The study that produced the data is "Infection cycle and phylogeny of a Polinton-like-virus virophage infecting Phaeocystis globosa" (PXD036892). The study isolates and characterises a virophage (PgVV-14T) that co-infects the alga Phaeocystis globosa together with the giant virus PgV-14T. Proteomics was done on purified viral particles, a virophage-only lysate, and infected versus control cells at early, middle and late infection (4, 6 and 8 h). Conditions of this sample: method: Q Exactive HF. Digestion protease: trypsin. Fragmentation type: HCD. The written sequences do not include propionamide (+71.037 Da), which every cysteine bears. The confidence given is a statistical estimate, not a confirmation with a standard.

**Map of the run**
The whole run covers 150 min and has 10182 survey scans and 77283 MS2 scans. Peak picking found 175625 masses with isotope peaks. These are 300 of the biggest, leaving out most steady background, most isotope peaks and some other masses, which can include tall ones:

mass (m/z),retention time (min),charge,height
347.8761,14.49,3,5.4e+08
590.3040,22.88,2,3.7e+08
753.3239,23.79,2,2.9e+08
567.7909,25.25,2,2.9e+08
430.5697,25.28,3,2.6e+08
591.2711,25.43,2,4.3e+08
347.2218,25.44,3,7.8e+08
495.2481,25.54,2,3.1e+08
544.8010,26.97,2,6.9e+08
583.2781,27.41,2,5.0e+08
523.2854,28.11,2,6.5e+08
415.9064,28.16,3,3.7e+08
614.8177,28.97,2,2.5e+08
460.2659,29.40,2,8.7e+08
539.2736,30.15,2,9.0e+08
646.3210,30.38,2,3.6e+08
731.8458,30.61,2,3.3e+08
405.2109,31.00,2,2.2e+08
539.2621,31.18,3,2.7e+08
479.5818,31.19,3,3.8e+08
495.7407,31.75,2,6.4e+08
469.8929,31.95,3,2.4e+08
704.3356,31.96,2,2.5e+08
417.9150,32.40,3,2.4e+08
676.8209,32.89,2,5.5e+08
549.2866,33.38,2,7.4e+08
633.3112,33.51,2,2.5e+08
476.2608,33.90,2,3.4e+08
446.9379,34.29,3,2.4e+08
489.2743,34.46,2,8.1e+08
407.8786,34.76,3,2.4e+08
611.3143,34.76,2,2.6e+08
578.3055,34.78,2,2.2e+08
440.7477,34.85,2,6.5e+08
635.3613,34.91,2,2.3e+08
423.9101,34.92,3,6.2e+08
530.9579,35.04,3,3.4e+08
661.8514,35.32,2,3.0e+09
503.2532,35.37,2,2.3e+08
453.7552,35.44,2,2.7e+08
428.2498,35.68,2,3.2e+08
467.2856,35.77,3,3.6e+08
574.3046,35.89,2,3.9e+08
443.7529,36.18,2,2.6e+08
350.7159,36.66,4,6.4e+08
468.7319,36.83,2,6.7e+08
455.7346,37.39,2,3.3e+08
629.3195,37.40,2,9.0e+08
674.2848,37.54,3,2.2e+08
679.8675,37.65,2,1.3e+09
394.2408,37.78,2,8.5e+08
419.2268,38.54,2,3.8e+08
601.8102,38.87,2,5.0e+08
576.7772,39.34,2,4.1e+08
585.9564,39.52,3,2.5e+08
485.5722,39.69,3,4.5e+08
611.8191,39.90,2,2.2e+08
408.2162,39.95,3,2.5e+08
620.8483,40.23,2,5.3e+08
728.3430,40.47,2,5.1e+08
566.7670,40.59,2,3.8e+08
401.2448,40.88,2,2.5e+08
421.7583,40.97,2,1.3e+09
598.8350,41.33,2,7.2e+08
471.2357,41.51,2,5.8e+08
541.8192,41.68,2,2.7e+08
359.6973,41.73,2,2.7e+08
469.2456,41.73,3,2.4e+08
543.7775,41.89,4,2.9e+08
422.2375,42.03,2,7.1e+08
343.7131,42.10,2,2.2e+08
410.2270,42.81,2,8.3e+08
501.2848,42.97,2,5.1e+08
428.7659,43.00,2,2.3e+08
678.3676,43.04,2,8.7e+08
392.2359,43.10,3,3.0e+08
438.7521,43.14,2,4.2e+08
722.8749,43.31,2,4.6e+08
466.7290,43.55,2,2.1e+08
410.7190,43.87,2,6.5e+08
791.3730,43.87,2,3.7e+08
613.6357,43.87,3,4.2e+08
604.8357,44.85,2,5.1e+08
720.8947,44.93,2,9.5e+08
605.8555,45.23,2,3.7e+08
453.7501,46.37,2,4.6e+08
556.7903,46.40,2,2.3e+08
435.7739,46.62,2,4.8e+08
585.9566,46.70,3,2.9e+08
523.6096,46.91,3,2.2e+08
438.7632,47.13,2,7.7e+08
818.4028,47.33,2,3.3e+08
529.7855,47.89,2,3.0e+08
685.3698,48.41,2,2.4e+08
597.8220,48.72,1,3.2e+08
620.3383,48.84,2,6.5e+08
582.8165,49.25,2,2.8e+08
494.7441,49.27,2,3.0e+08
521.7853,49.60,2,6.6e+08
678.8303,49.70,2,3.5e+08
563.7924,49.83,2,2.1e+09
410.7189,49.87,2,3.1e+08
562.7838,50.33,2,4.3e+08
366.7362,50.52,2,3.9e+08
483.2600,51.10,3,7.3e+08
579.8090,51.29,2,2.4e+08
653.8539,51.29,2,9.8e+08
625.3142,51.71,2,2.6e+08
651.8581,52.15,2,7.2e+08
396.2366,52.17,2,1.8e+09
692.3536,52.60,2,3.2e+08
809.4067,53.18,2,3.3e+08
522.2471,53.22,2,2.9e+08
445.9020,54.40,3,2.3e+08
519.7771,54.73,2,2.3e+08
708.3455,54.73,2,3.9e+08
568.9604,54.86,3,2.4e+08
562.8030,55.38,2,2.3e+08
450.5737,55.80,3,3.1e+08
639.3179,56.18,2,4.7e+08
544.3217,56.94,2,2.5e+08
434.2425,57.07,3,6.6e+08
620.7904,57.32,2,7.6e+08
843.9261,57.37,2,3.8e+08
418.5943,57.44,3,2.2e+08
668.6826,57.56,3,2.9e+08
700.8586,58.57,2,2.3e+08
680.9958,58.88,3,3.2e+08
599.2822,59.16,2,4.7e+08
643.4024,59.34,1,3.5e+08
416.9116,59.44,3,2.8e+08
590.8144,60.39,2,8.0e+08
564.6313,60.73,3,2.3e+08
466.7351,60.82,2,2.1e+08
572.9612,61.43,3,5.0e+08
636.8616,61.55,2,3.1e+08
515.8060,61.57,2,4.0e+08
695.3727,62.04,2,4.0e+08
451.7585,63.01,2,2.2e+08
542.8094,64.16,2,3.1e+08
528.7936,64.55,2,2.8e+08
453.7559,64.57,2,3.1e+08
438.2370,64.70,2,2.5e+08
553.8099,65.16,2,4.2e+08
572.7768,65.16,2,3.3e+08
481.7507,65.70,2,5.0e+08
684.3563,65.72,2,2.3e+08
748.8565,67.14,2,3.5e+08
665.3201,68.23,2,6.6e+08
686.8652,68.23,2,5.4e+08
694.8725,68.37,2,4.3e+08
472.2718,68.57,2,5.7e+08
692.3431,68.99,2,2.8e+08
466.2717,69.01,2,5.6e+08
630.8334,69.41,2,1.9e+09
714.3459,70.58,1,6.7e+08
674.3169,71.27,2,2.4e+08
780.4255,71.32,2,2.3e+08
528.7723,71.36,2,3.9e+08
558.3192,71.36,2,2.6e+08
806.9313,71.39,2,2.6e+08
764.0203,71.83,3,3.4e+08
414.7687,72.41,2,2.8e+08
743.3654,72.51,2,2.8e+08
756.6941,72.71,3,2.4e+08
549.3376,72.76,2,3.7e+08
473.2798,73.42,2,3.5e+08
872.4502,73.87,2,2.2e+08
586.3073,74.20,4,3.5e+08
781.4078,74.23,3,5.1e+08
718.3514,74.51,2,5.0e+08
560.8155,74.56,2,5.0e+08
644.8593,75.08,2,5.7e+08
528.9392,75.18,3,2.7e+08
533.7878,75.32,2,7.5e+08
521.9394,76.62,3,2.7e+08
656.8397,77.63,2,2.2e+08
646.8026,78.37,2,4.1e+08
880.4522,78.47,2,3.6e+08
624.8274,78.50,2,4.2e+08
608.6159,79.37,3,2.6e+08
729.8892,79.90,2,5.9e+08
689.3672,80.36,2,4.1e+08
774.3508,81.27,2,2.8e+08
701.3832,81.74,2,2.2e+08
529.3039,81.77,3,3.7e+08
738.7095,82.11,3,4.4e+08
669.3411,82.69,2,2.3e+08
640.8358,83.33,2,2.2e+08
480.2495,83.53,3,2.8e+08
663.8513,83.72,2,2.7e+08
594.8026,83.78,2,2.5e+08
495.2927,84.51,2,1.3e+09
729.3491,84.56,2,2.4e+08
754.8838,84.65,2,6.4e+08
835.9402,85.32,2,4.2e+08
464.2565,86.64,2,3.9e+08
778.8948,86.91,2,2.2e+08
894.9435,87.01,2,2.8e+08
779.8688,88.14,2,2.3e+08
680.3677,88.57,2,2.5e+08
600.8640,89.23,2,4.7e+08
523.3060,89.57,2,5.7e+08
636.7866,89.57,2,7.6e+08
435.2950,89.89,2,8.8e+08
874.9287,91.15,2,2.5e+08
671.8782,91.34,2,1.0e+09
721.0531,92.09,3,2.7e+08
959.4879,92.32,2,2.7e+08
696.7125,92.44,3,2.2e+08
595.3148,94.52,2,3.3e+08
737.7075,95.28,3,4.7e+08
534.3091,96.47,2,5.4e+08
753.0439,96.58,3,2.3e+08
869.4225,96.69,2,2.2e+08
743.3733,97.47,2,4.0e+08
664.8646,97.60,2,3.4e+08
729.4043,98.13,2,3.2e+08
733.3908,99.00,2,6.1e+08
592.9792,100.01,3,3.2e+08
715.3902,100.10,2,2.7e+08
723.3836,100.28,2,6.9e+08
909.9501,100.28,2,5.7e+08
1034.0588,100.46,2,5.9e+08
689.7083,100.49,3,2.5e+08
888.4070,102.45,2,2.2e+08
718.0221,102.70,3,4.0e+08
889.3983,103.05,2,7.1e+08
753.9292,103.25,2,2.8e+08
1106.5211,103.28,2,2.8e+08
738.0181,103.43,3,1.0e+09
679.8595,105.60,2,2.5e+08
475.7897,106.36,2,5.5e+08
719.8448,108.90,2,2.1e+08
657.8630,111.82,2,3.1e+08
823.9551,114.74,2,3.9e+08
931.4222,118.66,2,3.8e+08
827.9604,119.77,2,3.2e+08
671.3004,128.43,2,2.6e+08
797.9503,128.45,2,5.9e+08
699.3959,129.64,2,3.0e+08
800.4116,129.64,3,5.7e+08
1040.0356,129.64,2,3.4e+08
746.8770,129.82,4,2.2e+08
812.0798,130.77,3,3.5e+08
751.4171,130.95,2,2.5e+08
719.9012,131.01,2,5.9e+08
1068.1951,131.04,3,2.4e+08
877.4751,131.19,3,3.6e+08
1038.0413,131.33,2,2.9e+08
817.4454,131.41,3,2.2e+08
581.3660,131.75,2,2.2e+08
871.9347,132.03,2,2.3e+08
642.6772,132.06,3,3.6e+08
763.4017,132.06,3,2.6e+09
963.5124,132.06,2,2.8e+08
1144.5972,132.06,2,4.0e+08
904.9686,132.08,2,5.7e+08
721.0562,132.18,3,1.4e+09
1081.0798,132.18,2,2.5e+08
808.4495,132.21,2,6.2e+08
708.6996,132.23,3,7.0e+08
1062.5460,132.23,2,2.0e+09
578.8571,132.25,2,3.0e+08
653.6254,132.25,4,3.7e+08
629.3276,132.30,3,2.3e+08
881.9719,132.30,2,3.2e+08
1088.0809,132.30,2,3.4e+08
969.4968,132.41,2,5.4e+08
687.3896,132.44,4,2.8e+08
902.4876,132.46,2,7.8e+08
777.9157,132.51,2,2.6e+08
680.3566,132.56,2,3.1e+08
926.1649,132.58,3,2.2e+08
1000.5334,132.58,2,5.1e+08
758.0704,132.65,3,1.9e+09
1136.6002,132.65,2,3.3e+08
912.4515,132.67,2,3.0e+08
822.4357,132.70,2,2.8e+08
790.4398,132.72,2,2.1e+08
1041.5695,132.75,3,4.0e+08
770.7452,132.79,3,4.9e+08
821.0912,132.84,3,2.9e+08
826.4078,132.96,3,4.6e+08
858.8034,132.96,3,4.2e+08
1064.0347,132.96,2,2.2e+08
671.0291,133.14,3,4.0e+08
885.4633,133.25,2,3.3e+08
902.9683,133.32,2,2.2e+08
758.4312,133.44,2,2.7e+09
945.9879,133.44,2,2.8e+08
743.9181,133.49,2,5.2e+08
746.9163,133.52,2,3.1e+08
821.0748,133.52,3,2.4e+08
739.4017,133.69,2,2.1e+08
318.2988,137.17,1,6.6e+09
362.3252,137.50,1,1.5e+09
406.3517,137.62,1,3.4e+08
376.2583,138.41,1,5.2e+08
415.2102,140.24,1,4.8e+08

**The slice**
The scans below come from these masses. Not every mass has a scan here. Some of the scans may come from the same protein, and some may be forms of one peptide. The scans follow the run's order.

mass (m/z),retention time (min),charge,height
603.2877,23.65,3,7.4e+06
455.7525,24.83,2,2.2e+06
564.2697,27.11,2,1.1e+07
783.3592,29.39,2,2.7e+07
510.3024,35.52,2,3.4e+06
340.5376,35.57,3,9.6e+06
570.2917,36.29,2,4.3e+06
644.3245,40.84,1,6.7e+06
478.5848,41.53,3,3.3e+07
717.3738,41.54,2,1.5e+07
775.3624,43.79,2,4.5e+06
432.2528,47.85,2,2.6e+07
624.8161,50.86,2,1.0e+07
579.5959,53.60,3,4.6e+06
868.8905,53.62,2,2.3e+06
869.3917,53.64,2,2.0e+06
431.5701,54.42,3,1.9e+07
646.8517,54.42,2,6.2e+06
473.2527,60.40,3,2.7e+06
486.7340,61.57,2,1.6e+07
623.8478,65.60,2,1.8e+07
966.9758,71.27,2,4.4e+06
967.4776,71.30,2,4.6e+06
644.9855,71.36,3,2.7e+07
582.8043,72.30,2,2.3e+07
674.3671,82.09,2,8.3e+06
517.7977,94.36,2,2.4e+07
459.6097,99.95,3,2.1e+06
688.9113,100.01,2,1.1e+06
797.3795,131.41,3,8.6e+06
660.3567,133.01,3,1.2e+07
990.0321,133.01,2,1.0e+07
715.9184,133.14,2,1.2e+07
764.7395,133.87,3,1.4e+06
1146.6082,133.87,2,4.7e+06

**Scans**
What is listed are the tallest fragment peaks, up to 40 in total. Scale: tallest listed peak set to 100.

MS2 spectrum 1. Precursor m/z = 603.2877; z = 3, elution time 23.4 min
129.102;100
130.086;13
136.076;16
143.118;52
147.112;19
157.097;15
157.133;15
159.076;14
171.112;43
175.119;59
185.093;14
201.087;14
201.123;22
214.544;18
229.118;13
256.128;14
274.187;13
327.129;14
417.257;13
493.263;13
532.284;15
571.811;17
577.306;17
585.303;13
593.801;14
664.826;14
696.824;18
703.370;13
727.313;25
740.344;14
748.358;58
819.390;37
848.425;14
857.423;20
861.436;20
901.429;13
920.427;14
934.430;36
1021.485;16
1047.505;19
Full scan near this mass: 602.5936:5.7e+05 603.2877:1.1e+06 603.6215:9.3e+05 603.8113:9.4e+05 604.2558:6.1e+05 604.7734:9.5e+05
Proposed peptide: VAGTSPTM(+15.99)IDSAEDRNK (prob. 0.98)
From: carbamoyl-phosphate synthase (ammonia) (PANT1444_LOCUS1860, A0A7S0HAL3, Phaeocystis antarctica)
Fragment assignments: 129.10 is y1-H2O; 143.12 is a2; 171.11 is b2; 819.39 is y7; 934.43 is y8; 1047.51 is y9; 147.11 is y1; 696.82 is y12++; 532.28 is y4; 664.83 is y12-CH4SO++; 740.34 is y13++; 417.26 is y3; 130.09 is y1-NH3

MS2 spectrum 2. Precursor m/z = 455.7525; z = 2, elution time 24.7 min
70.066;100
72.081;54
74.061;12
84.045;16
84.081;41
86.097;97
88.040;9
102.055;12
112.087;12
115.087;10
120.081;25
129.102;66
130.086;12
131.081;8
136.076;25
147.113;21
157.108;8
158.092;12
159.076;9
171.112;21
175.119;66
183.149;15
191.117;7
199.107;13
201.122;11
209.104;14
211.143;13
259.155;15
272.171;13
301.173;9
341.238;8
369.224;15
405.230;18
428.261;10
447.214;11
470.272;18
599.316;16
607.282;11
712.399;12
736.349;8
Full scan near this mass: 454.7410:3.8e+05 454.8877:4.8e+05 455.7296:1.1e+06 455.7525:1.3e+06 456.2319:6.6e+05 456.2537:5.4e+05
Proposed peptide: unassigned

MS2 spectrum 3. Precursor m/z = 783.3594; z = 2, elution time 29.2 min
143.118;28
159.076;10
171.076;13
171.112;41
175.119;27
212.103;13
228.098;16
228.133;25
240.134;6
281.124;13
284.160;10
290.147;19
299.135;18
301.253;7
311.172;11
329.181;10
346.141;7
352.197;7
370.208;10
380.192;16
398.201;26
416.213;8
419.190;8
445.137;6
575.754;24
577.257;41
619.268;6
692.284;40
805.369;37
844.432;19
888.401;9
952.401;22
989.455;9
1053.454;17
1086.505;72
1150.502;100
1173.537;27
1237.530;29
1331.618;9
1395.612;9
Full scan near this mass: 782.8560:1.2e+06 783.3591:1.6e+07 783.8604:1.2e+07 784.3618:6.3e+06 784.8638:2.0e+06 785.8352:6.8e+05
Compared with scan 1, this peptide measures about 242.14 Da lighter. Shared peaks include scan 1's b2. Moved by the same mass: scan 1's y3 to 175.12 (y1 here), y4 to 290.15 (y2 here), y7 to 577.26 (y5 here), y8 to 692.28 (y6 here), y9 to 805.37 (y7 here).
Proposed peptide: VAGTSPTM(+15.99)IDSAEDR (prob. 0.99)
From: carbamoyl-phosphate synthase (ammonia) (PANT1444_LOCUS1860, A0A7S0HAL3, Phaeocystis antarctica)
Fragment assignments: 1150.50 is y10; 1086.51 is y10-CH4SO; 171.11 is b2; 577.26 is y5; 692.28 is y6; 805.37 is y7; 1237.53 is y11; 143.12 is a2; 1173.54 is y11-CH4SO; 175.12 is y1; 398.20 is b5-H2O; 228.13 is b3; 575.75 is y10++; 952.40 is y8; 290.15 is y2; 1053.45 is y9; 311.17 is b4-H2O; 329.18 is b4; 159.08 is int(GT); 888.40 is y8-CH4SO; 1395.61 is y13; 989.46 is b10; 419.19 is y3; 416.21 is b5; 346.14 is int(PTM(+15.99)); 619.27 is y11++

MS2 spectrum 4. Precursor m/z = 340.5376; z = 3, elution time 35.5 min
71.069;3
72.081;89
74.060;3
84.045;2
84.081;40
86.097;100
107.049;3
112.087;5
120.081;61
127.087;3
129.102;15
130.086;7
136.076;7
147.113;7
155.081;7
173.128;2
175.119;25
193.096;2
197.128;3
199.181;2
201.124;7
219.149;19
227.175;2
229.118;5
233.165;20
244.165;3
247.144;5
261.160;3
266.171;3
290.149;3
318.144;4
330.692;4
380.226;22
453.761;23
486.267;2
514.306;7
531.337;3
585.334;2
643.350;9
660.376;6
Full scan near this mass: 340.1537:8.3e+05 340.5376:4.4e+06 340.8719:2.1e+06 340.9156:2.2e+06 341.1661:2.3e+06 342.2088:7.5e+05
Proposed peptide: LFVETVRR (prob. 0.99)
From: carbamoyl-phosphate synthase (ammonia) (PANT1444_LOCUS1860, A0A7S0HAL3, Phaeocystis antarctica)
Fragment assignments: 86.10 is imm. L/I; 72.08 is imm. V; 120.08 is imm. F; 175.12 is y1; 453.76 is y7++; 380.23 is y6++; 233.17 is a2; 219.15 is int(FV-CO); 643.35 is y5-NH3; 201.12 is int(TV); 514.31 is y4-NH3; 660.38 is y5; 112.09 is imm. R-NH3; 247.14 is int(FV); 229.12 is int(VE); 330.69 is y5++; 261.16 is b2; 531.34 is y4; 266.17 is y4++; 74.06 is imm. T; 486.27 is int(ETVR); 173.13 is int(TV-CO); 84.05 is imm. E-H2O

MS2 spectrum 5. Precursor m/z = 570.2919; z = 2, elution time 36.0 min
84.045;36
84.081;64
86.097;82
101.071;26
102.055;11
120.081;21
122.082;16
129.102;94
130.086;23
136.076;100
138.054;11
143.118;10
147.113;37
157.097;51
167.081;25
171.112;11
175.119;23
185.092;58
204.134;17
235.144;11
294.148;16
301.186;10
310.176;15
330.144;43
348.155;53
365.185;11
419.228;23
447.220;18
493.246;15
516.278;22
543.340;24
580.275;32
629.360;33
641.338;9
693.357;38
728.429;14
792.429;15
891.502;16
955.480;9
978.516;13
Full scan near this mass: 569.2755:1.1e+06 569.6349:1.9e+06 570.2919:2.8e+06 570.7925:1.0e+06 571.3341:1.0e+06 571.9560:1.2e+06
Proposed peptide: PSYVLSGAAM(+15.99)K (prob. 0.99)
From: a variant or close relative of carbamoyl-phosphate synthase (ammonia) (PANT1444_LOCUS1860, A0A7S0HAL3, Phaeocystis antarctica)
Fragment assignments: 136.08 is imm. Y; 129.10 is y1-H2O; 86.10 is imm. L/I; 84.08 is imm. K-NH3; 185.09 is b2; 348.16 is b3; 157.10 is a2; 330.14 is b3-H2O; 693.36 is y7; 147.11 is y1; 629.36 is y7-CH4SO; 580.28 is y6; 167.08 is b2-H2O; 130.09 is y1-NH3; 419.23 is a4; 516.28 is y6-CH4SO; 447.22 is b4; 294.15 is y2; 792.43 is y8; 493.25 is y5; 728.43 is y8-CH4SO; 365.19 is y3; 301.19 is y3-CH4SO

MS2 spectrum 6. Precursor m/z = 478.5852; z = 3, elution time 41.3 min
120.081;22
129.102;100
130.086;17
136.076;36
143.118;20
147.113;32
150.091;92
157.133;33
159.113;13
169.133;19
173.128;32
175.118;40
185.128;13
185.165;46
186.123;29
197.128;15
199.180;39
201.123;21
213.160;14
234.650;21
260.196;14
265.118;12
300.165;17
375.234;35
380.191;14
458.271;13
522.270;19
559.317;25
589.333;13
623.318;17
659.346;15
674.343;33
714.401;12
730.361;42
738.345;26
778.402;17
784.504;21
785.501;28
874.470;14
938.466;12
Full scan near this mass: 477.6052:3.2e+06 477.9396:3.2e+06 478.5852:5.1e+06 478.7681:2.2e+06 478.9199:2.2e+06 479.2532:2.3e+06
Proposed peptide: GKNPVSLDTM(+15.99)SIR (prob. 0.99)
From: Small nuclear ribonucleoprotein Sm D1 (PANT1444_LOCUS1048, A0A7S0H687, Phaeocystis antarctica)
Fragment assignments: 175.12 is y1; 375.23 is y3; 674.34 is y6-CH4SO; 186.12 is b2; 738.35 is y6; 559.32 is y5-CH4SO; 522.27 is y4; 300.17 is b3; 623.32 is y5; 380.19 is b4-NH3; 458.27 is y4-CH4SO; 938.47 is y8

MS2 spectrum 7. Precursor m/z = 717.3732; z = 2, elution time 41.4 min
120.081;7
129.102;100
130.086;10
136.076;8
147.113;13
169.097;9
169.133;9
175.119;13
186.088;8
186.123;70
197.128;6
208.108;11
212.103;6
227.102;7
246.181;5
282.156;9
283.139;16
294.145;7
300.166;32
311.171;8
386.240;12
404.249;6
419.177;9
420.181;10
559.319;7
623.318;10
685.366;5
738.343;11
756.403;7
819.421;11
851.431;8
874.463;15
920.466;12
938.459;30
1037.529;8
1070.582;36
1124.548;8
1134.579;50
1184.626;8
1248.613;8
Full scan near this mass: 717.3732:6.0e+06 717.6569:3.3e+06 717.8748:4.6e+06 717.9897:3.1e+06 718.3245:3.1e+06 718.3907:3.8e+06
The same neutral mass as scan 6, in a different charge state and at about the same time. Shared peaks include that scan's b2, b3, y1, y5, y6 and y8.
Proposed peptide: GKNPVSLDTM(+15.99)SIR (prob. 0.99)
From: Small nuclear ribonucleoprotein Sm D1 (PANT1444_LOCUS1048, A0A7S0H687, Phaeocystis antarctica)
Fragment assignments: 186.12 is b2; 1134.58 is y10; 1070.58 is y10-CH4SO; 300.17 is b3; 938.46 is y8; 283.14 is b3-NH3; 874.46 is y8-CH4SO; 175.12 is y1; 738.34 is y6; 623.32 is y5; 282.16 is b3-H2O; 169.10 is b2-NH3; 169.13 is int(PV-CO); 1184.63 is y11-CH4SO; 1037.53 is y9; 311.17 is int(NPV); 1248.61 is y11; 851.43 is y7; 559.32 is y5-CH4SO; 212.10 is int(NP); 197.13 is int(PV)

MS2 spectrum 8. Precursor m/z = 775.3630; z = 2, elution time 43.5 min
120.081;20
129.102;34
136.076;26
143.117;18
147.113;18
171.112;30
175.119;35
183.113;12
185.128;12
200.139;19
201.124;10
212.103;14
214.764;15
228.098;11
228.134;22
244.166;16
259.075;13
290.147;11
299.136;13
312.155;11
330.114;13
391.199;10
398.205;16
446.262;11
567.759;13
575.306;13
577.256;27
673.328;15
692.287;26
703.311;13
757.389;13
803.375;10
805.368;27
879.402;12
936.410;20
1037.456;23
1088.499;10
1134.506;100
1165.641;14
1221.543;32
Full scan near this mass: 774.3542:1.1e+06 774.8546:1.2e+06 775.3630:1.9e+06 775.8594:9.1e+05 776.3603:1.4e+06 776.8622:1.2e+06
Relative to scan 3, the neutral mass is about 15.99 Da lighter. Shared peaks include that scan's b2, b3, y1, y2, y5, y6 and y7. Shifted by that mass, divided by the ion's charge: scan 3's y8 to 936.41, y9 to 1037.46, y10 to 1134.51, y10++ to 567.76, y11 to 1221.54.
Proposed peptide: VAGTSPTMIDSAEDR (prob. 0.99)
From: carbamoyl-phosphate synthase (ammonia) (PANT1444_LOCUS1860, A0A7S0HAL3, Phaeocystis antarctica)
Fragment assignments: 1134.51 is y10; 175.12 is y1; 1221.54 is y11; 171.11 is b2; 577.26 is y5; 805.37 is y7; 692.29 is y6; 1037.46 is y9; 228.13 is b3; 936.41 is y8; 200.14 is a3; 143.12 is a2; 398.21 is b5-H2O; 567.76 is y10++; 290.15 is y2

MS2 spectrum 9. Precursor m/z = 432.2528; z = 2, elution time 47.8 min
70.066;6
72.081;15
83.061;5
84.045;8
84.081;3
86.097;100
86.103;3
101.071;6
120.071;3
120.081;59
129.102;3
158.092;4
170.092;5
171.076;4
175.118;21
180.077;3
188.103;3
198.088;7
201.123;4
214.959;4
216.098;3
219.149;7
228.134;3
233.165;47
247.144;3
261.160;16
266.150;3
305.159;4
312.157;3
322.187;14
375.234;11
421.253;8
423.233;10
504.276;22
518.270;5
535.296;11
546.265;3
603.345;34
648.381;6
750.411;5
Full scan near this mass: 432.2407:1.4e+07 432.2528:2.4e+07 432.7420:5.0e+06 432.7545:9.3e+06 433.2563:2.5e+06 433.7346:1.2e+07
Relative to scan 4, the neutral mass is about 156.10 Da lighter. Shared peaks include scan 4's b2 and y1. Shifted by that mass: that scan's y4 to 375.23 (y3 here), y5 to 504.28 (y4 here).
Proposed peptide: LFVETVR (prob. 0.99)
From: carbamoyl-phosphate synthase (ammonia) (PANT1444_LOCUS1860, A0A7S0HAL3, Phaeocystis antarctica)
Fragment assignments: 86.10 is imm. L/I; 120.08 is imm. F; 233.17 is a2; 603.35 is y5; 504.28 is y4; 175.12 is y1; 261.16 is b2; 72.08 is imm. V; 375.23 is y3; 84.05 is imm. E-H2O; 219.15 is int(FV-CO); 750.41 is y6; 201.12 is int(TV); 158.09 is y1-NH3; 247.14 is int(FV)

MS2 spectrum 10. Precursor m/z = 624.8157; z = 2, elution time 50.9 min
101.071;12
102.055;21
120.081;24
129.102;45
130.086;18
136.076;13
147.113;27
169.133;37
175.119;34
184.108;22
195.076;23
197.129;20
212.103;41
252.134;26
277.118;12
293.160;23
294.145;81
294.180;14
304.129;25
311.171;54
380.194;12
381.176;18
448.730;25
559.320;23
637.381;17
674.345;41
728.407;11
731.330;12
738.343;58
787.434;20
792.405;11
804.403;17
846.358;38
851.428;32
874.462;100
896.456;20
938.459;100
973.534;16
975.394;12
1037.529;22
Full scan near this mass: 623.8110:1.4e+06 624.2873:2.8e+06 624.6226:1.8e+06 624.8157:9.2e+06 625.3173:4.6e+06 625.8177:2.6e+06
Against scan 7, this peptide measures about 185.12 Da lighter. Recurring here: that scan's y1, y6, y7, y8 and y9.
Proposed peptide: NPVSLDTM(+15.99)SIR (prob. 0.99)
From: Small nuclear ribonucleoprotein Sm D1 (PANT1444_LOCUS1048, A0A7S0H687, Phaeocystis antarctica)
Fragment assignments: 938.46 is y8; 874.46 is y8-CH4SO; 294.15 is b3-NH3; 738.34 is y6; 311.17 is b3; 212.10 is b2; 674.35 is y6-CH4SO; 169.13 is int(PV-CO); 175.12 is y1; 851.43 is y7; 293.16 is b3-H2O; 195.08 is b2-NH3; 559.32 is y5-CH4SO; 1037.53 is y9; 184.11 is a2; 787.43 is y7-CH4SO; 197.13 is int(PV); 381.18 is b4-NH3; 973.53 is y9-CH4SO; 380.19 is b4-H2O

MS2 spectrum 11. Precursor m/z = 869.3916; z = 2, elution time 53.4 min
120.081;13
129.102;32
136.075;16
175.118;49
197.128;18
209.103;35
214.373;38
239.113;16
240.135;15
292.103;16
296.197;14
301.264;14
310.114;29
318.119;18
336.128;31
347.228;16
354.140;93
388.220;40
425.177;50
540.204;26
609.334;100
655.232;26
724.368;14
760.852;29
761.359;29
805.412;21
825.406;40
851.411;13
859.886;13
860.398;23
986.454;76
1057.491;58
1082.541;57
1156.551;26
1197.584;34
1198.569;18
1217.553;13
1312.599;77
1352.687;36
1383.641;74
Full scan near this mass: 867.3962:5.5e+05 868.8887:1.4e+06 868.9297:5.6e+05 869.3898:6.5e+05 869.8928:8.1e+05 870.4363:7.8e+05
Proposed peptide: DTHADDGSITDGYTIR as its M+1 isotope (prob. 0.99)
From: carbamoyl-phosphate synthase (ammonia) (PANT1444_LOCUS1860, A0A7S0HAL3, Phaeocystis antarctica)
Fragment assignments: 609.33 is y5; 354.14 is b3; 1312.60 is y12; 1383.64 is y13; 1082.54 is y10; 425.18 is b4; 175.12 is y1; 825.41 is y7; 209.10 is int(HA); 1197.58 is y11; 336.13 is b3-H2O; 761.36 is y14++ isotope; 760.85 is y14++; 655.23 is b6; 540.20 is b5; 239.11 is int(TH); 136.08 is imm. Y; 724.37 is y6; 859.89 is precursor-H2O++

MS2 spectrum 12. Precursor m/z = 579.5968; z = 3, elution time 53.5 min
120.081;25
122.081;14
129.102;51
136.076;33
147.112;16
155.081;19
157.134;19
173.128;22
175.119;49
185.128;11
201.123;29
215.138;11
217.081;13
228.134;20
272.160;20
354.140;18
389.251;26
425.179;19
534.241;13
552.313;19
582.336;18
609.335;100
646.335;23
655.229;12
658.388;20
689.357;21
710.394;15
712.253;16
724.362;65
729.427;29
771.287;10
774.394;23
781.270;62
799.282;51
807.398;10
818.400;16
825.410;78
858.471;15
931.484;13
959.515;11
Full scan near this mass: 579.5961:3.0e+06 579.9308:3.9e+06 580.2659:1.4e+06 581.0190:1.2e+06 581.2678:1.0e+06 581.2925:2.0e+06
Proposed peptide: DTHADDGSITDGYTIR (prob. 0.99)
From: carbamoyl-phosphate synthase (ammonia) (PANT1444_LOCUS1860, A0A7S0HAL3, Phaeocystis antarctica)
Fragment assignments: 609.34 is y5; 825.41 is y7; 724.36 is y6; 781.27 is b8-H2O; 799.28 is b8; 175.12 is y1; 136.08 is imm. Y; 201.12 is int(SI); 389.25 is y3; 173.13 is int(SI-CO); 552.31 is y4; 425.18 is b4; 354.14 is b3; 712.25 is b7; 217.08 is b2; 655.23 is b6; 215.14 is int(IT); 807.40 is y7-H2O; 771.29 is a8

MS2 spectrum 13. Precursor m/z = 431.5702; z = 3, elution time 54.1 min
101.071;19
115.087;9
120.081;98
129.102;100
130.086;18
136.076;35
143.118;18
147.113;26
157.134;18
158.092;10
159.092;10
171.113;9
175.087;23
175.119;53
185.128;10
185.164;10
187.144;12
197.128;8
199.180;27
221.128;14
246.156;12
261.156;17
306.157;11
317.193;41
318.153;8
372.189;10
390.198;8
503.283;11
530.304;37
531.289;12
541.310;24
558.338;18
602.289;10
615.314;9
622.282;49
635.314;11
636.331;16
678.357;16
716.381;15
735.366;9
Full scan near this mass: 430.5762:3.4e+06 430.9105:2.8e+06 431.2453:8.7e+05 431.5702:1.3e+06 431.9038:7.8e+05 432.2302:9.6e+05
Proposed peptide: KSGFSDLQIAAR (prob. 0.90)
From: carbamoyl-phosphate synthase (ammonia) (PANT1444_LOCUS1860, A0A7S0HAL3, Phaeocystis antarctica)
Fragment assignments: 120.08 is imm. F; 175.12 is y1; 622.28 is b6; 317.19 is y3; 541.31 is y5-NH3; 101.07 is imm. Q; 558.34 is y5; 246.16 is y2; 158.09 is y1-NH3; 735.37 is b7

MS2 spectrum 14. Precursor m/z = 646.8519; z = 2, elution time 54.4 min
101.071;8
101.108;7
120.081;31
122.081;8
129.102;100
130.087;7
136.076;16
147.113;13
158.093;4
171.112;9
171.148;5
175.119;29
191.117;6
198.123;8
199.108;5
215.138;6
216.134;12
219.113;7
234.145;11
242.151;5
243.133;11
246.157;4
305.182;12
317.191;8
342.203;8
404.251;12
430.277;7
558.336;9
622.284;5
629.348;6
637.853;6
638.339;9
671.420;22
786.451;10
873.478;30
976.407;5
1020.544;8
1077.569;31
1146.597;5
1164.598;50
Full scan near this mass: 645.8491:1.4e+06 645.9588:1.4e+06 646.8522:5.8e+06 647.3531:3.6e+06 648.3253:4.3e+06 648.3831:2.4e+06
Same neutral mass as scan 13, at another charge and at about the same time. Recurring here: scan 13's b6, y1, y2, y3 and y5.
Proposed peptide: KSGFSDLQIAAR (prob. 0.99)
From: carbamoyl-phosphate synthase (ammonia) (PANT1444_LOCUS1860, A0A7S0HAL3, Phaeocystis antarctica)
Fragment assignments: 1164.60 is y11; 1077.57 is y10; 120.08 is imm. F; 873.48 is y8; 175.12 is y1; 671.42 is y6; 216.13 is b2; 786.45 is y7; 638.34 is precursor-NH3++; 558.34 is y5; 1020.54 is y9; 198.12 is b2-H2O; 101.07 is imm. Q; 317.19 is y3; 101.11 is a1; 430.28 is y4; 637.85 is precursor-H2O++; 622.28 is b6; 1146.60 is y11-H2O; 242.15 is int(LQ); 199.11 is b2-NH3; 246.16 is y2; 158.09 is y1-NH3

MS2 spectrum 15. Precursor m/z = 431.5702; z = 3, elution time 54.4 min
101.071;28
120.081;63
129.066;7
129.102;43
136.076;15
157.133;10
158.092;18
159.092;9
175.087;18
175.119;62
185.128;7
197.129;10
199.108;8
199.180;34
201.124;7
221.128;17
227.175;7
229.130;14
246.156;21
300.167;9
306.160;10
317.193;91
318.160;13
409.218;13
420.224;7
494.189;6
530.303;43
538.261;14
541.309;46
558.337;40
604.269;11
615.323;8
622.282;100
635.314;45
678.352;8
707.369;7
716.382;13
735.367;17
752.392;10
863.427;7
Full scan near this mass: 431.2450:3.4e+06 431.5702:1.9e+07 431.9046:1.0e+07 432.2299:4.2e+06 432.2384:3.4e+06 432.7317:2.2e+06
The same precursor as scan 13 and at about the same time. Recurring here: scan 13's b6, b7, y1, y2, y3 and y5.
Proposed peptide: KSGFSDLQIAAR (prob. 0.99)
From: carbamoyl-phosphate synthase (ammonia) (PANT1444_LOCUS1860, A0A7S0HAL3, Phaeocystis antarctica)
Fragment assignments: 622.28 is b6; 317.19 is y3; 120.08 is imm. F; 175.12 is y1; 541.31 is y5-NH3; 558.34 is y5; 101.07 is imm. Q; 246.16 is y2; 158.09 is y1-NH3; 735.37 is b7; 229.13 is y2-NH3; 604.27 is b6-H2O; 157.13 is int(IA-CO); 300.17 is y3-NH3; 199.11 is b2-NH3; 863.43 is b8; 420.22 is b4; 707.37 is a7; 185.13 is int(IA)

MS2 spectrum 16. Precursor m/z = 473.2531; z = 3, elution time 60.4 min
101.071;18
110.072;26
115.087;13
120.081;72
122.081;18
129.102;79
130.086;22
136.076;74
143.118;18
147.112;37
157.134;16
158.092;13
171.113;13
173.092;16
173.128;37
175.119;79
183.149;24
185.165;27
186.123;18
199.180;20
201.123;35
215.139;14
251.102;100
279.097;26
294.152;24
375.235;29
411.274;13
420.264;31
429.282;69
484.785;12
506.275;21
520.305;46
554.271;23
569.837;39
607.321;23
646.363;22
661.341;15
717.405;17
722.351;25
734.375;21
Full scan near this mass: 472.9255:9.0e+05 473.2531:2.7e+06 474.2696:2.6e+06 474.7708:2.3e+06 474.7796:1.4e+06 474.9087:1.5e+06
Relative to scan 7, the neutral mass is about 15.99 Da lighter. Shared peaks include that scan's b2 and y1. Moved by the same mass: that scan's y5 to 607.32, y6 to 722.35.
Proposed peptide: GKNPVSLDTMSIR (prob. 0.99)
From: Small nuclear ribonucleoprotein Sm D1 (PANT1444_LOCUS1048, A0A7S0H687, Phaeocystis antarctica)
Fragment assignments: 175.12 is y1; 375.24 is y3; 722.35 is y6; 607.32 is y5; 506.28 is y4; 186.12 is b2; 158.09 is y1-NH3

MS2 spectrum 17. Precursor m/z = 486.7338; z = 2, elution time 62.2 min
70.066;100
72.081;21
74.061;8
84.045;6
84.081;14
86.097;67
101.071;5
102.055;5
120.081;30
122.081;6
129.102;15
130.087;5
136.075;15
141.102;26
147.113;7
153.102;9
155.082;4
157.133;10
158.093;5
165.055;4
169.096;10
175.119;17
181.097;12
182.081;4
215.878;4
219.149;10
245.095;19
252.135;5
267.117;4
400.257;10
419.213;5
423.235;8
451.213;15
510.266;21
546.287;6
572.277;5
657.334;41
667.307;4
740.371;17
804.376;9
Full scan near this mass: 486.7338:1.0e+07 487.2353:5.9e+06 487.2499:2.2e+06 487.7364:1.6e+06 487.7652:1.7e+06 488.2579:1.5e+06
Proposed peptide: APM(+15.99)FSFTR (prob. 0.99)
From: carbamoyl-phosphate synthase (ammonia) (PANT1444_LOCUS1860, A0A7S0HAL3, Phaeocystis antarctica)
Fragment assignments: 70.07 is imm. P; 657.33 is y5; 120.08 is imm. F; 141.10 is a2; 510.27 is y4; 245.10 is int(PM(+15.99)); 175.12 is y1; 740.37 is y6-CH4SO; 451.21 is y7++; 169.10 is b2; 804.38 is y6; 74.06 is imm. T; 423.24 is y3; 419.21 is y7-CH4SO++; 252.14 is b3-CH4SO; 158.09 is y1-NH3

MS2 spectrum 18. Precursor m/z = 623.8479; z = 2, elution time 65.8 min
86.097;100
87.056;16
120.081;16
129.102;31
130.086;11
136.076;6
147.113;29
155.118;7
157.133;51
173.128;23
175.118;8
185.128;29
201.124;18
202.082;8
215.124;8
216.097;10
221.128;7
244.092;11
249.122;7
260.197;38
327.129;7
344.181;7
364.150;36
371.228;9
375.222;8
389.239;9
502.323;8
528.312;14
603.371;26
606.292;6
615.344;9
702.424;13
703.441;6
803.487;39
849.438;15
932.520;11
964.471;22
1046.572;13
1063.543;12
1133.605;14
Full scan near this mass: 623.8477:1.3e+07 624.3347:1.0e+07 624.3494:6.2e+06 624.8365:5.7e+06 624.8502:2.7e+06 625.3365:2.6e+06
Proposed peptide: LSNETVTIELK (prob. 0.99)
From: Small nuclear ribonucleoprotein Sm D1 (PANT1444_LOCUS1048, A0A7S0H687, Phaeocystis antarctica)
Fragment assignments: 86.10 is imm. L/I; 803.49 is y7; 260.20 is y2; 129.10 is y1-H2O; 147.11 is y1; 603.37 is y5; 173.13 is a2; 201.12 is b2; 87.06 is imm. N; 1133.61 is y10; 1046.57 is y9; 244.09 is int(NE); 130.09 is y1-NH3; 216.10 is int(NE-CO); 371.23 is y3-H2O; 389.24 is y3; 502.32 is y4; 202.08 is int(SN); 344.18 is int(TIE)

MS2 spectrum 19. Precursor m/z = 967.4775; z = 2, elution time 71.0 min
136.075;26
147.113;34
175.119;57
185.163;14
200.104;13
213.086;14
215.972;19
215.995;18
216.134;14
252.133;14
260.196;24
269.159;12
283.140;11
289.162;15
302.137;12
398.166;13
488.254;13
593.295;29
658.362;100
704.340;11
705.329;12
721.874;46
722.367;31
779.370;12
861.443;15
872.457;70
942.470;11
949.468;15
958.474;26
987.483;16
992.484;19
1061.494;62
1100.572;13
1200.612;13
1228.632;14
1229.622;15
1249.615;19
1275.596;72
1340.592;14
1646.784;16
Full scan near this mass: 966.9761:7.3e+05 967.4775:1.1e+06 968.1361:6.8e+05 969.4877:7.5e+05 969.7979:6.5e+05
Proposed peptide: FVEDGREIDVDAVAQGGR as its M+1 isotope (prob. 0.99)
From: carbamoyl-phosphate synthase (ammonia) (PANT1444_LOCUS1860, A0A7S0HAL3, Phaeocystis antarctica)
Fragment assignments: 658.36 is y7; 1275.60 is b11; 872.46 is y9; 1061.49 is b9; 175.12 is y1; 721.87 is y14++; 958.47 is precursor-NH3++; 987.48 is y10; 1229.62 is y12; 289.16 is y3; 1100.57 is y11; 200.10 is int(AQ); 488.25 is y5; 779.37 is y15++; 704.34 is b6

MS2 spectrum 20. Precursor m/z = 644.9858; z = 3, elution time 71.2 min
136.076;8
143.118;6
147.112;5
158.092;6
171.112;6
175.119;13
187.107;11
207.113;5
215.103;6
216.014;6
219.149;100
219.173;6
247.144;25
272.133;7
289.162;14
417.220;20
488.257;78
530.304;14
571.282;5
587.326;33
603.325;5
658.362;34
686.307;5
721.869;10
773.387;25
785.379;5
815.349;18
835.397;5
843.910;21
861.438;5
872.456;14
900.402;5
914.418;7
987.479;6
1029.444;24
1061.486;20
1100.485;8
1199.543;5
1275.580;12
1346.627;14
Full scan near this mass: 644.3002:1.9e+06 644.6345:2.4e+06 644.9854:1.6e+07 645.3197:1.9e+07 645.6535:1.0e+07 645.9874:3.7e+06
Proposed peptide: FVEDGREIDVDAVAQGGR (prob. 0.99)
From: carbamoyl-phosphate synthase (ammonia) (PANT1444_LOCUS1860, A0A7S0HAL3, Phaeocystis antarctica)
Fragment assignments: 219.15 is a2; 488.26 is y5; 658.36 is y7; 587.33 is y6; 247.14 is b2; 773.39 is y8; 843.91 is y16++; 1061.49 is b9; 417.22 is y4; 872.46 is y9; 289.16 is y3; 1346.63 is b12; 175.12 is y1; 1275.58 is b11; 187.11 is int(DV-CO); 721.87 is y14++; 272.13 is y3-NH3; 171.11 is int(AV); 143.12 is int(AV-CO); 158.09 is y1-NH3; 215.10 is int(DV); 987.48 is y10; 835.40 is y16-NH3++

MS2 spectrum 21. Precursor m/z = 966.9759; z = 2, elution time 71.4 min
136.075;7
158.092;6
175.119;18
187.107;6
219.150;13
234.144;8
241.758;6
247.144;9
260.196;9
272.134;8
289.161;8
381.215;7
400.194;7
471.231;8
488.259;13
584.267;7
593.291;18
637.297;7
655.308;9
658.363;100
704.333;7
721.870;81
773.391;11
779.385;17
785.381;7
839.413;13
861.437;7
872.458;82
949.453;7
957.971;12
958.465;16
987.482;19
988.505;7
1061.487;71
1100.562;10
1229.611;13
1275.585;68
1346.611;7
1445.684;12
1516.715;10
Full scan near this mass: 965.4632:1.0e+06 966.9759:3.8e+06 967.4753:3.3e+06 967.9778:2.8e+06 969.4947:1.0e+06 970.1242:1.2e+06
The same neutral mass as scan 20, in a different charge state and at about the same time. Shared peaks include scan 20's y1, y3, y5, y7, y8, y9, y10 and y14++.
Proposed peptide: FVEDGREIDVDAVAQGGR (prob. 0.99)
From: carbamoyl-phosphate synthase (ammonia) (PANT1444_LOCUS1860, A0A7S0HAL3, Phaeocystis antarctica)
Fragment assignments: 658.36 is y7; 872.46 is y9; 721.87 is y14++; 1061.49 is b9; 1275.59 is b11; 987.48 is y10; 175.12 is y1; 779.39 is y15++; 958.47 is precursor-NH3++; 488.26 is y5; 219.15 is a2; 1229.61 is y12; 957.97 is precursor-H2O++; 1445.68 is b13; 773.39 is y8; 1516.72 is b14; 1100.56 is y11; 247.14 is b2; 289.16 is y3; 471.23 is y5-NH3; 272.13 is y3-NH3; 400.19 is y4-NH3; 704.33 is b6; 1346.61 is b12; 158.09 is y1-NH3

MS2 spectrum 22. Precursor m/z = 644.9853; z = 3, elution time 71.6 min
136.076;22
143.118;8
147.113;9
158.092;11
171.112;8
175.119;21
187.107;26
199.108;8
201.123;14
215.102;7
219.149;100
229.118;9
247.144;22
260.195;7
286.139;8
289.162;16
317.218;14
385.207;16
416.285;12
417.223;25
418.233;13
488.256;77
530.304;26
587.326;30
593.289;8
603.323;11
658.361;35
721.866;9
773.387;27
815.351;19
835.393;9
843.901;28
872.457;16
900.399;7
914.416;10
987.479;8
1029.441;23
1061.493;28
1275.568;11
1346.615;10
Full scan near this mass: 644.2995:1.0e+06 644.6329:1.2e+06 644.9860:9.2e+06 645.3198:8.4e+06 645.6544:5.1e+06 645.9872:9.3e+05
Same precursor as scan 20 and at about the same time. The peaks in common include that scan's y5, y6, y7, y8, y9, y10, y14++ and y16++.
Proposed peptide: FVEDGREIDVDAVAQGGR (prob. 0.99)
From: carbamoyl-phosphate synthase (ammonia) (PANT1444_LOCUS1860, A0A7S0HAL3, Phaeocystis antarctica)
Fragment assignments: 219.15 is a2; 488.26 is y5; 658.36 is y7; 587.33 is y6; 843.90 is y16++; 1061.49 is b9; 773.39 is y8; 187.11 is int(DV-CO); 417.22 is y4; 247.14 is b2; 175.12 is y1; 872.46 is y9; 289.16 is y3; 385.21 is int(VDAV); 201.12 is int(VE-CO); 1275.57 is b11; 158.09 is y1-NH3; 1346.62 is b12; 229.12 is int(VE); 721.87 is y14++; 835.39 is y16-NH3++; 143.12 is int(AV-CO); 171.11 is int(AV); 286.14 is int(VDA); 987.48 is y10; 215.10 is int(DV)

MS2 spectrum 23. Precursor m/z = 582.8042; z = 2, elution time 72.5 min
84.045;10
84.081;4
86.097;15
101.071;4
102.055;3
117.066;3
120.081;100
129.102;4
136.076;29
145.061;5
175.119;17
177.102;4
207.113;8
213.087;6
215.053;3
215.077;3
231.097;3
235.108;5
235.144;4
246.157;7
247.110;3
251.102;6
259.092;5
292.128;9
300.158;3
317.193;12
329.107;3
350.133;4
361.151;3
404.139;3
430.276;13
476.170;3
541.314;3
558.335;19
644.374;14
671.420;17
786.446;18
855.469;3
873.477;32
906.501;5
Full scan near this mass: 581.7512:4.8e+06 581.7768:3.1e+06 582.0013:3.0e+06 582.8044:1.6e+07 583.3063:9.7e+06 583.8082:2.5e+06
Against scan 13, this peptide measures about 128.09 Da lighter. Recurring here: that scan's y1, y2, y3 and y5.
Proposed peptide: SGFSDLQIAAR (prob. 0.99)
From: carbamoyl-phosphate synthase (ammonia) (PANT1444_LOCUS1860, A0A7S0HAL3, Phaeocystis antarctica)
Fragment assignments: 120.08 is imm. F; 873.48 is y8; 558.34 is y5; 786.45 is y7; 671.42 is y6; 175.12 is y1; 86.10 is imm. L/I; 430.28 is y4; 317.19 is y3; 84.05 is imm. Q-NH3; 292.13 is b3; 207.11 is int(FS-CO); 246.16 is y2; 145.06 is b2; 235.11 is int(FS); 101.07 is imm. Q; 350.13 is int(FSD); 541.31 is y5-NH3; 855.47 is y8-H2O; 361.15 is b4-H2O; 117.07 is a2

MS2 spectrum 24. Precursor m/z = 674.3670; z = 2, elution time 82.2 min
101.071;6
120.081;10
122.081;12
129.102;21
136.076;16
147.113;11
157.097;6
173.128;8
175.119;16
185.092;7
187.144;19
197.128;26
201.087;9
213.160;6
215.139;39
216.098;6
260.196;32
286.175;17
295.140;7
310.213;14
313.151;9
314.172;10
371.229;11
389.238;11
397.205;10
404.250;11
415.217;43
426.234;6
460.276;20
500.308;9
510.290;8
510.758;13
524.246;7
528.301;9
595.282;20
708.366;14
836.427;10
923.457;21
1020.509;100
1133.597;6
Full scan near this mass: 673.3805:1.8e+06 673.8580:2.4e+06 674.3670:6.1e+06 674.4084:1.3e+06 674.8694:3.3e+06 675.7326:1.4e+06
Proposed peptide: LTIPSQIAYGER (prob. 0.99)
From: peptidylprolyl isomerase (PANT1444_LOCUS2493, A0A7S0E1D1, Phaeocystis antarctica)
Fragment assignments: 1020.51 is y9; 215.14 is b2; 197.13 is b2-H2O; 923.46 is y8; 595.28 is y5; 187.14 is a2; 136.08 is imm. Y; 175.12 is y1; 708.37 is y6; 310.21 is b3-H2O; 510.76 is y9++; 836.43 is y7; 313.15 is int(PSQ); 295.14 is int(PSQ-H2O); 185.09 is int(PS); 524.25 is y4; 101.07 is imm. Q; 216.10 is int(SQ); 1133.60 is y10; 157.10 is int(PS-CO); 426.23 is int(IPSQ)

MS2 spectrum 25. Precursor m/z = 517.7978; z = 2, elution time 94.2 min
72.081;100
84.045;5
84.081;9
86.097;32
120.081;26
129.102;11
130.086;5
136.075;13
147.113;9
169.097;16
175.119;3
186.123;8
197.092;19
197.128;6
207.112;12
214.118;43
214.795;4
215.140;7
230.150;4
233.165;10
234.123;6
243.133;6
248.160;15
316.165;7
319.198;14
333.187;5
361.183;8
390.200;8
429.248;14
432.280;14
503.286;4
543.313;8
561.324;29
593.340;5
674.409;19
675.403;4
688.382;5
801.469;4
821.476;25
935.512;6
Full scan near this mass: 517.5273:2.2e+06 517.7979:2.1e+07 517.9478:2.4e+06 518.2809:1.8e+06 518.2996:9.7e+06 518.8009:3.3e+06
Proposed peptide: VNFIELATK (prob. 0.99)
From: carbamoyl-phosphate synthase (ammonia) (PANT1444_LOCUS1860, A0A7S0HAL3, Phaeocystis antarctica)
Fragment assignments: 72.08 is imm. V; 214.12 is b2; 86.10 is imm. L/I; 561.32 is y5; 120.08 is imm. F; 821.48 is y7; 197.09 is b2-NH3; 674.41 is y6; 248.16 is y2; 319.20 is y3; 432.28 is y4; 129.10 is y1-H2O; 147.11 is y1; 84.08 is imm. K-NH3; 186.12 is a2; 543.31 is y5-H2O; 361.18 is b3; 390.20 is int(FIE); 215.14 is int(IE-CO); 935.51 is y8; 243.13 is int(IE); 84.05 is imm. E-H2O; 130.09 is y1-NH3; 230.15 is y2-H2O; 503.29 is int(FIEL)

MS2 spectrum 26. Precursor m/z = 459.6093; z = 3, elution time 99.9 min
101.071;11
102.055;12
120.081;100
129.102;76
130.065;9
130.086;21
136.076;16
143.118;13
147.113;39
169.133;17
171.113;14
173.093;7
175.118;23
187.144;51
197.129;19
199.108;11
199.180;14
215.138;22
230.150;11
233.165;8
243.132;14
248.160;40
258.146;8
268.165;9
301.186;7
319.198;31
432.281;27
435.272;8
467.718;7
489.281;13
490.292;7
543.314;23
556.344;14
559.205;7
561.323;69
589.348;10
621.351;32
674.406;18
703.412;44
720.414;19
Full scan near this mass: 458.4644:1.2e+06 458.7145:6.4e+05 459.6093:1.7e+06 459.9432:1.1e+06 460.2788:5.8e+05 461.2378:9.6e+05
Against scan 25, this peptide measures about 342.23 Da heavier. Shared peaks include scan 25's y1, y2, y3, y4, y5 and y6. Moved by the same mass: scan 25's b2 to 556.34 (b5 here), b3 to 703.41 (b6 here).
Proposed peptide: TLKVNFIELATK (prob. 0.99)
From: carbamoyl-phosphate synthase (ammonia) (PANT1444_LOCUS1860, A0A7S0HAL3, Phaeocystis antarctica)
Fragment assignments: 120.08 is imm. F; 129.10 is y1-H2O; 561.32 is y5; 187.14 is a2; 703.41 is b6; 248.16 is y2; 147.11 is y1; 319.20 is y3; 432.28 is y4; 543.31 is y5-H2O; 215.14 is b2; 130.09 is y1-NH3; 197.13 is b2-H2O; 674.41 is y6; 556.34 is b5; 243.13 is int(IE); 489.28 is int(KVNF); 102.06 is imm. E; 230.15 is y2-H2O; 173.09 is int(AT); 301.19 is y3-H2O

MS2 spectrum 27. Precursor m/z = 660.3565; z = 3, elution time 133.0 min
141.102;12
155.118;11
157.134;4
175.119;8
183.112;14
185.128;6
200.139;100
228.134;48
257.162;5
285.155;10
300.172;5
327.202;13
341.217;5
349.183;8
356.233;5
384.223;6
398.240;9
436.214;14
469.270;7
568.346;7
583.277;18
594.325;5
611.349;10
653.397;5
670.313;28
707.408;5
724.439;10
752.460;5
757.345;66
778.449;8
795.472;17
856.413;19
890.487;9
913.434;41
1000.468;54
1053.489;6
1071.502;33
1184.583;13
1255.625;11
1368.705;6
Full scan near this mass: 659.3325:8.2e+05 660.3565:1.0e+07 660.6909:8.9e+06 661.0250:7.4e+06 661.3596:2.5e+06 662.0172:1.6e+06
Proposed peptide: NIVGAGVLALASGVSSFSSSR (prob. 0.99)
From: Amino acid transporter transmembrane domain-containing protein (PANT1444_LOCUS13636, A0A7S0EWJ3, Phaeocystis antarctica)
Fragment assignments: 200.14 is a2; 757.35 is y7; 1000.47 is y10; 228.13 is b2; 913.43 is y9; 1071.50 is y11; 670.31 is y6; 856.41 is y8; 583.28 is y5; 795.47 is b9; 436.21 is y4; 327.20 is b3; 1184.58 is y12; 1255.63 is y13; 611.35 is b7; 724.44 is b8; 285.16 is int(VGAG); 778.45 is b9-NH3; 349.18 is y3; 175.12 is y1; 1368.71 is y14; 1053.49 is y11-H2O; 384.22 is b4; 185.13 is int(LA); 341.22 is int(IVGA); 594.33 is b7-NH3; 707.41 is b8-NH3; 157.13 is int(LA-CO)

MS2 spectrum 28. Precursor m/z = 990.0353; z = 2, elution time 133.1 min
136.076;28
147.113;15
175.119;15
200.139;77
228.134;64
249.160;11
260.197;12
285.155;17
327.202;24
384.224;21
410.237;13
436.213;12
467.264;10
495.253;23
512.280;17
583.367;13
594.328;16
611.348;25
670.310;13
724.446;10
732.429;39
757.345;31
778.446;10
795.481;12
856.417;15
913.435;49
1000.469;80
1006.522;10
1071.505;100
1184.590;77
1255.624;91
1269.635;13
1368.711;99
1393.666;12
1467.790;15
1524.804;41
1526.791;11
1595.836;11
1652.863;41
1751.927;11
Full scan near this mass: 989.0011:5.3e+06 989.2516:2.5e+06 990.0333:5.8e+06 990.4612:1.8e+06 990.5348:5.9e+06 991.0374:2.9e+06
Same neutral mass as scan 27, in a different charge state and at about the same time. Recurring here: scan 27's y7, y8, y9, y10, y11, y12, y13 and y14.
Proposed peptide: NIVGAGVLALASGVSSFSSSR (prob. 0.99)
From: Amino acid transporter transmembrane domain-containing protein (PANT1444_LOCUS13636, A0A7S0EWJ3, Phaeocystis antarctica)
Fragment assignments: 1071.51 is y11; 1368.71 is y14; 1255.62 is y13; 1000.47 is y10; 1184.59 is y12; 200.14 is a2; 228.13 is b2; 913.44 is y9; 1652.86 is y18; 1524.80 is y16; 757.35 is y7; 611.35 is b7; 327.20 is b3; 495.25 is b6-NH3; 384.22 is b4; 512.28 is b6; 285.16 is int(VGAG); 594.33 is b7-NH3; 856.42 is y8; 175.12 is y1; 1467.79 is y15; 670.31 is y6; 436.21 is y4; 795.48 is b9; 1751.93 is y19; 1595.84 is y17; 778.45 is b9-NH3

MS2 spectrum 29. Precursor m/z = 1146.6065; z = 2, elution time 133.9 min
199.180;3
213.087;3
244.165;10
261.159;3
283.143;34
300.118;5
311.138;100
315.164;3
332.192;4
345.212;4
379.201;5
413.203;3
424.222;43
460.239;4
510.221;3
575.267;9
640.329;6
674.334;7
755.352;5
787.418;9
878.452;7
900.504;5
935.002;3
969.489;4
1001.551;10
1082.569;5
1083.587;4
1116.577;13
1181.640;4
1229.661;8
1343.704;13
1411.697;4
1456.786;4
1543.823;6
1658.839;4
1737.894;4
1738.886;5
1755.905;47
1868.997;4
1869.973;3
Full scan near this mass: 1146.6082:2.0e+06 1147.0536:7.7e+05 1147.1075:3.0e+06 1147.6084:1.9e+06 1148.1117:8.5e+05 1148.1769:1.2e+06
Proposed peptide: YFILPDSLNLDTLLVDDTPK (prob. 0.99)
From: Small nuclear ribonucleoprotein Sm D1 (PANT1444_LOCUS1048, A0A7S0H687, Phaeocystis antarctica)
Fragment assignments: 311.14 is b2; 1755.91 is y16; 424.22 is b3; 283.14 is a2; 1343.70 is y12; 1116.58 is y10; 1001.55 is y9; 244.17 is y2; 575.27 is y5; 787.42 is y7; 1229.66 is y11; 674.33 is y6; 878.45 is y16++; 1543.82 is y14; 640.33 is int(PDSLNL); 300.12 is int(PDS); 1738.89 is y16-NH3; 900.50 is y8; 1737.89 is y16-H2O; 345.21 is y3; 460.24 is y4; 1456.79 is y13; 1658.84 is y15; 1869.00 is y17; 413.20 is int(LPDS); 261.16 is int(FI); 935.00 is y17++; 213.09 is int(PD); 315.16 is int(SLN)

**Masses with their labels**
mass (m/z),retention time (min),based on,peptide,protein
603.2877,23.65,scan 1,VAGTSPTM(+15.99)IDSAEDRNK,carbamoyl-phosphate synthase (ammonia) (A0A7S0HAL3)
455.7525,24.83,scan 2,unknown,-
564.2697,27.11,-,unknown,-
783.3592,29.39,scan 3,VAGTSPTM(+15.99)IDSAEDR,carbamoyl-phosphate synthase (ammonia) (A0A7S0HAL3)
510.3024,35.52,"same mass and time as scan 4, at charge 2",LFVETVRR,carbamoyl-phosphate synthase (ammonia) (A0A7S0HAL3)
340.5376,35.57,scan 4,LFVETVRR,carbamoyl-phosphate synthase (ammonia) (A0A7S0HAL3)
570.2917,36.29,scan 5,PSYVLSGAAM(+15.99)K,a variant or close relative of carbamoyl-phosphate synthase (ammonia) (A0A7S0HAL3)
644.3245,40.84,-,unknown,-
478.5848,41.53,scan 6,GKNPVSLDTM(+15.99)SIR,Small nuclear ribonucleoprotein Sm D1 (A0A7S0H687)
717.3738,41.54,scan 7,GKNPVSLDTM(+15.99)SIR,Small nuclear ribonucleoprotein Sm D1 (A0A7S0H687)
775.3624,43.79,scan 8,VAGTSPTMIDSAEDR,carbamoyl-phosphate synthase (ammonia) (A0A7S0HAL3)
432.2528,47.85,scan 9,LFVETVR,carbamoyl-phosphate synthase (ammonia) (A0A7S0HAL3)
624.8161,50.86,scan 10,NPVSLDTM(+15.99)SIR,Small nuclear ribonucleoprotein Sm D1 (A0A7S0H687)
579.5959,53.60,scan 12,DTHADDGSITDGYTIR,carbamoyl-phosphate synthase (ammonia) (A0A7S0HAL3)
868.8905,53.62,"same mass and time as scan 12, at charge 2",DTHADDGSITDGYTIR,carbamoyl-phosphate synthase (ammonia) (A0A7S0HAL3)
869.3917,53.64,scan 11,DTHADDGSITDGYTIR as its M+1 isotope,carbamoyl-phosphate synthase (ammonia) (A0A7S0HAL3)
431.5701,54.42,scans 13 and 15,KSGFSDLQIAAR,carbamoyl-phosphate synthase (ammonia) (A0A7S0HAL3)
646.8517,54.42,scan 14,KSGFSDLQIAAR,carbamoyl-phosphate synthase (ammonia) (A0A7S0HAL3)
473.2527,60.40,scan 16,GKNPVSLDTMSIR,Small nuclear ribonucleoprotein Sm D1 (A0A7S0H687)
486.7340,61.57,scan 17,APM(+15.99)FSFTR,carbamoyl-phosphate synthase (ammonia) (A0A7S0HAL3)
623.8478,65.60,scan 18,LSNETVTIELK,Small nuclear ribonucleoprotein Sm D1 (A0A7S0H687)
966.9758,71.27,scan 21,FVEDGREIDVDAVAQGGR,carbamoyl-phosphate synthase (ammonia) (A0A7S0HAL3)
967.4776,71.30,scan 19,FVEDGREIDVDAVAQGGR as its M+1 isotope,carbamoyl-phosphate synthase (ammonia) (A0A7S0HAL3)
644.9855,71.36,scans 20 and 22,FVEDGREIDVDAVAQGGR,carbamoyl-phosphate synthase (ammonia) (A0A7S0HAL3)
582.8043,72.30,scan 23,SGFSDLQIAAR,carbamoyl-phosphate synthase (ammonia) (A0A7S0HAL3)
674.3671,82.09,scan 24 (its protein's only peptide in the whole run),LTIPSQIAYGER,peptidylprolyl isomerase (A0A7S0E1D1) (rests on one peptide)
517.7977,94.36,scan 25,VNFIELATK,carbamoyl-phosphate synthase (ammonia) (A0A7S0HAL3)
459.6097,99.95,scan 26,TLKVNFIELATK,carbamoyl-phosphate synthase (ammonia) (A0A7S0HAL3)
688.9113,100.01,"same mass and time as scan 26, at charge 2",TLKVNFIELATK,carbamoyl-phosphate synthase (ammonia) (A0A7S0HAL3)
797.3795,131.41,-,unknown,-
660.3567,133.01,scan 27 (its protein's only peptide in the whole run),NIVGAGVLALASGVSSFSSSR,Amino acid transporter transmembrane domain-containing protein (A0A7S0EWJ3) (rests on one peptide)
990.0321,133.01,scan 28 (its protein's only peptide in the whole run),NIVGAGVLALASGVSSFSSSR,Amino acid transporter transmembrane domain-containing protein (A0A7S0EWJ3) (rests on one peptide)
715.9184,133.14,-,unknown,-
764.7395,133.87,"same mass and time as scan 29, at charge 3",YFILPDSLNLDTLLVDDTPK,Small nuclear ribonucleoprotein Sm D1 (A0A7S0H687)
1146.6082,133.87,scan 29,YFILPDSLNLDTLLVDDTPK,Small nuclear ribonucleoprotein Sm D1 (A0A7S0H687)

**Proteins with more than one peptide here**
- Scans 1, 3, 4, 5, 8, 9, 11, 12, 13, 14, 15, 17, 19, 20, 21, 22, 23, 25 and 26: 12 peptides of carbamoyl-phosphate synthase (ammonia) (PANT1444_LOCUS1860, A0A7S0HAL3, Phaeocystis antarctica) or of its close relatives.
- Scans 6, 7, 10, 16, 18 and 29: 4 peptides of Small nuclear ribonucleoprotein Sm D1 (PANT1444_LOCUS1048, A0A7S0H687, Phaeocystis antarctica). These scans cover residues 10-20, 49-61 and 67-86 of its 115 residues.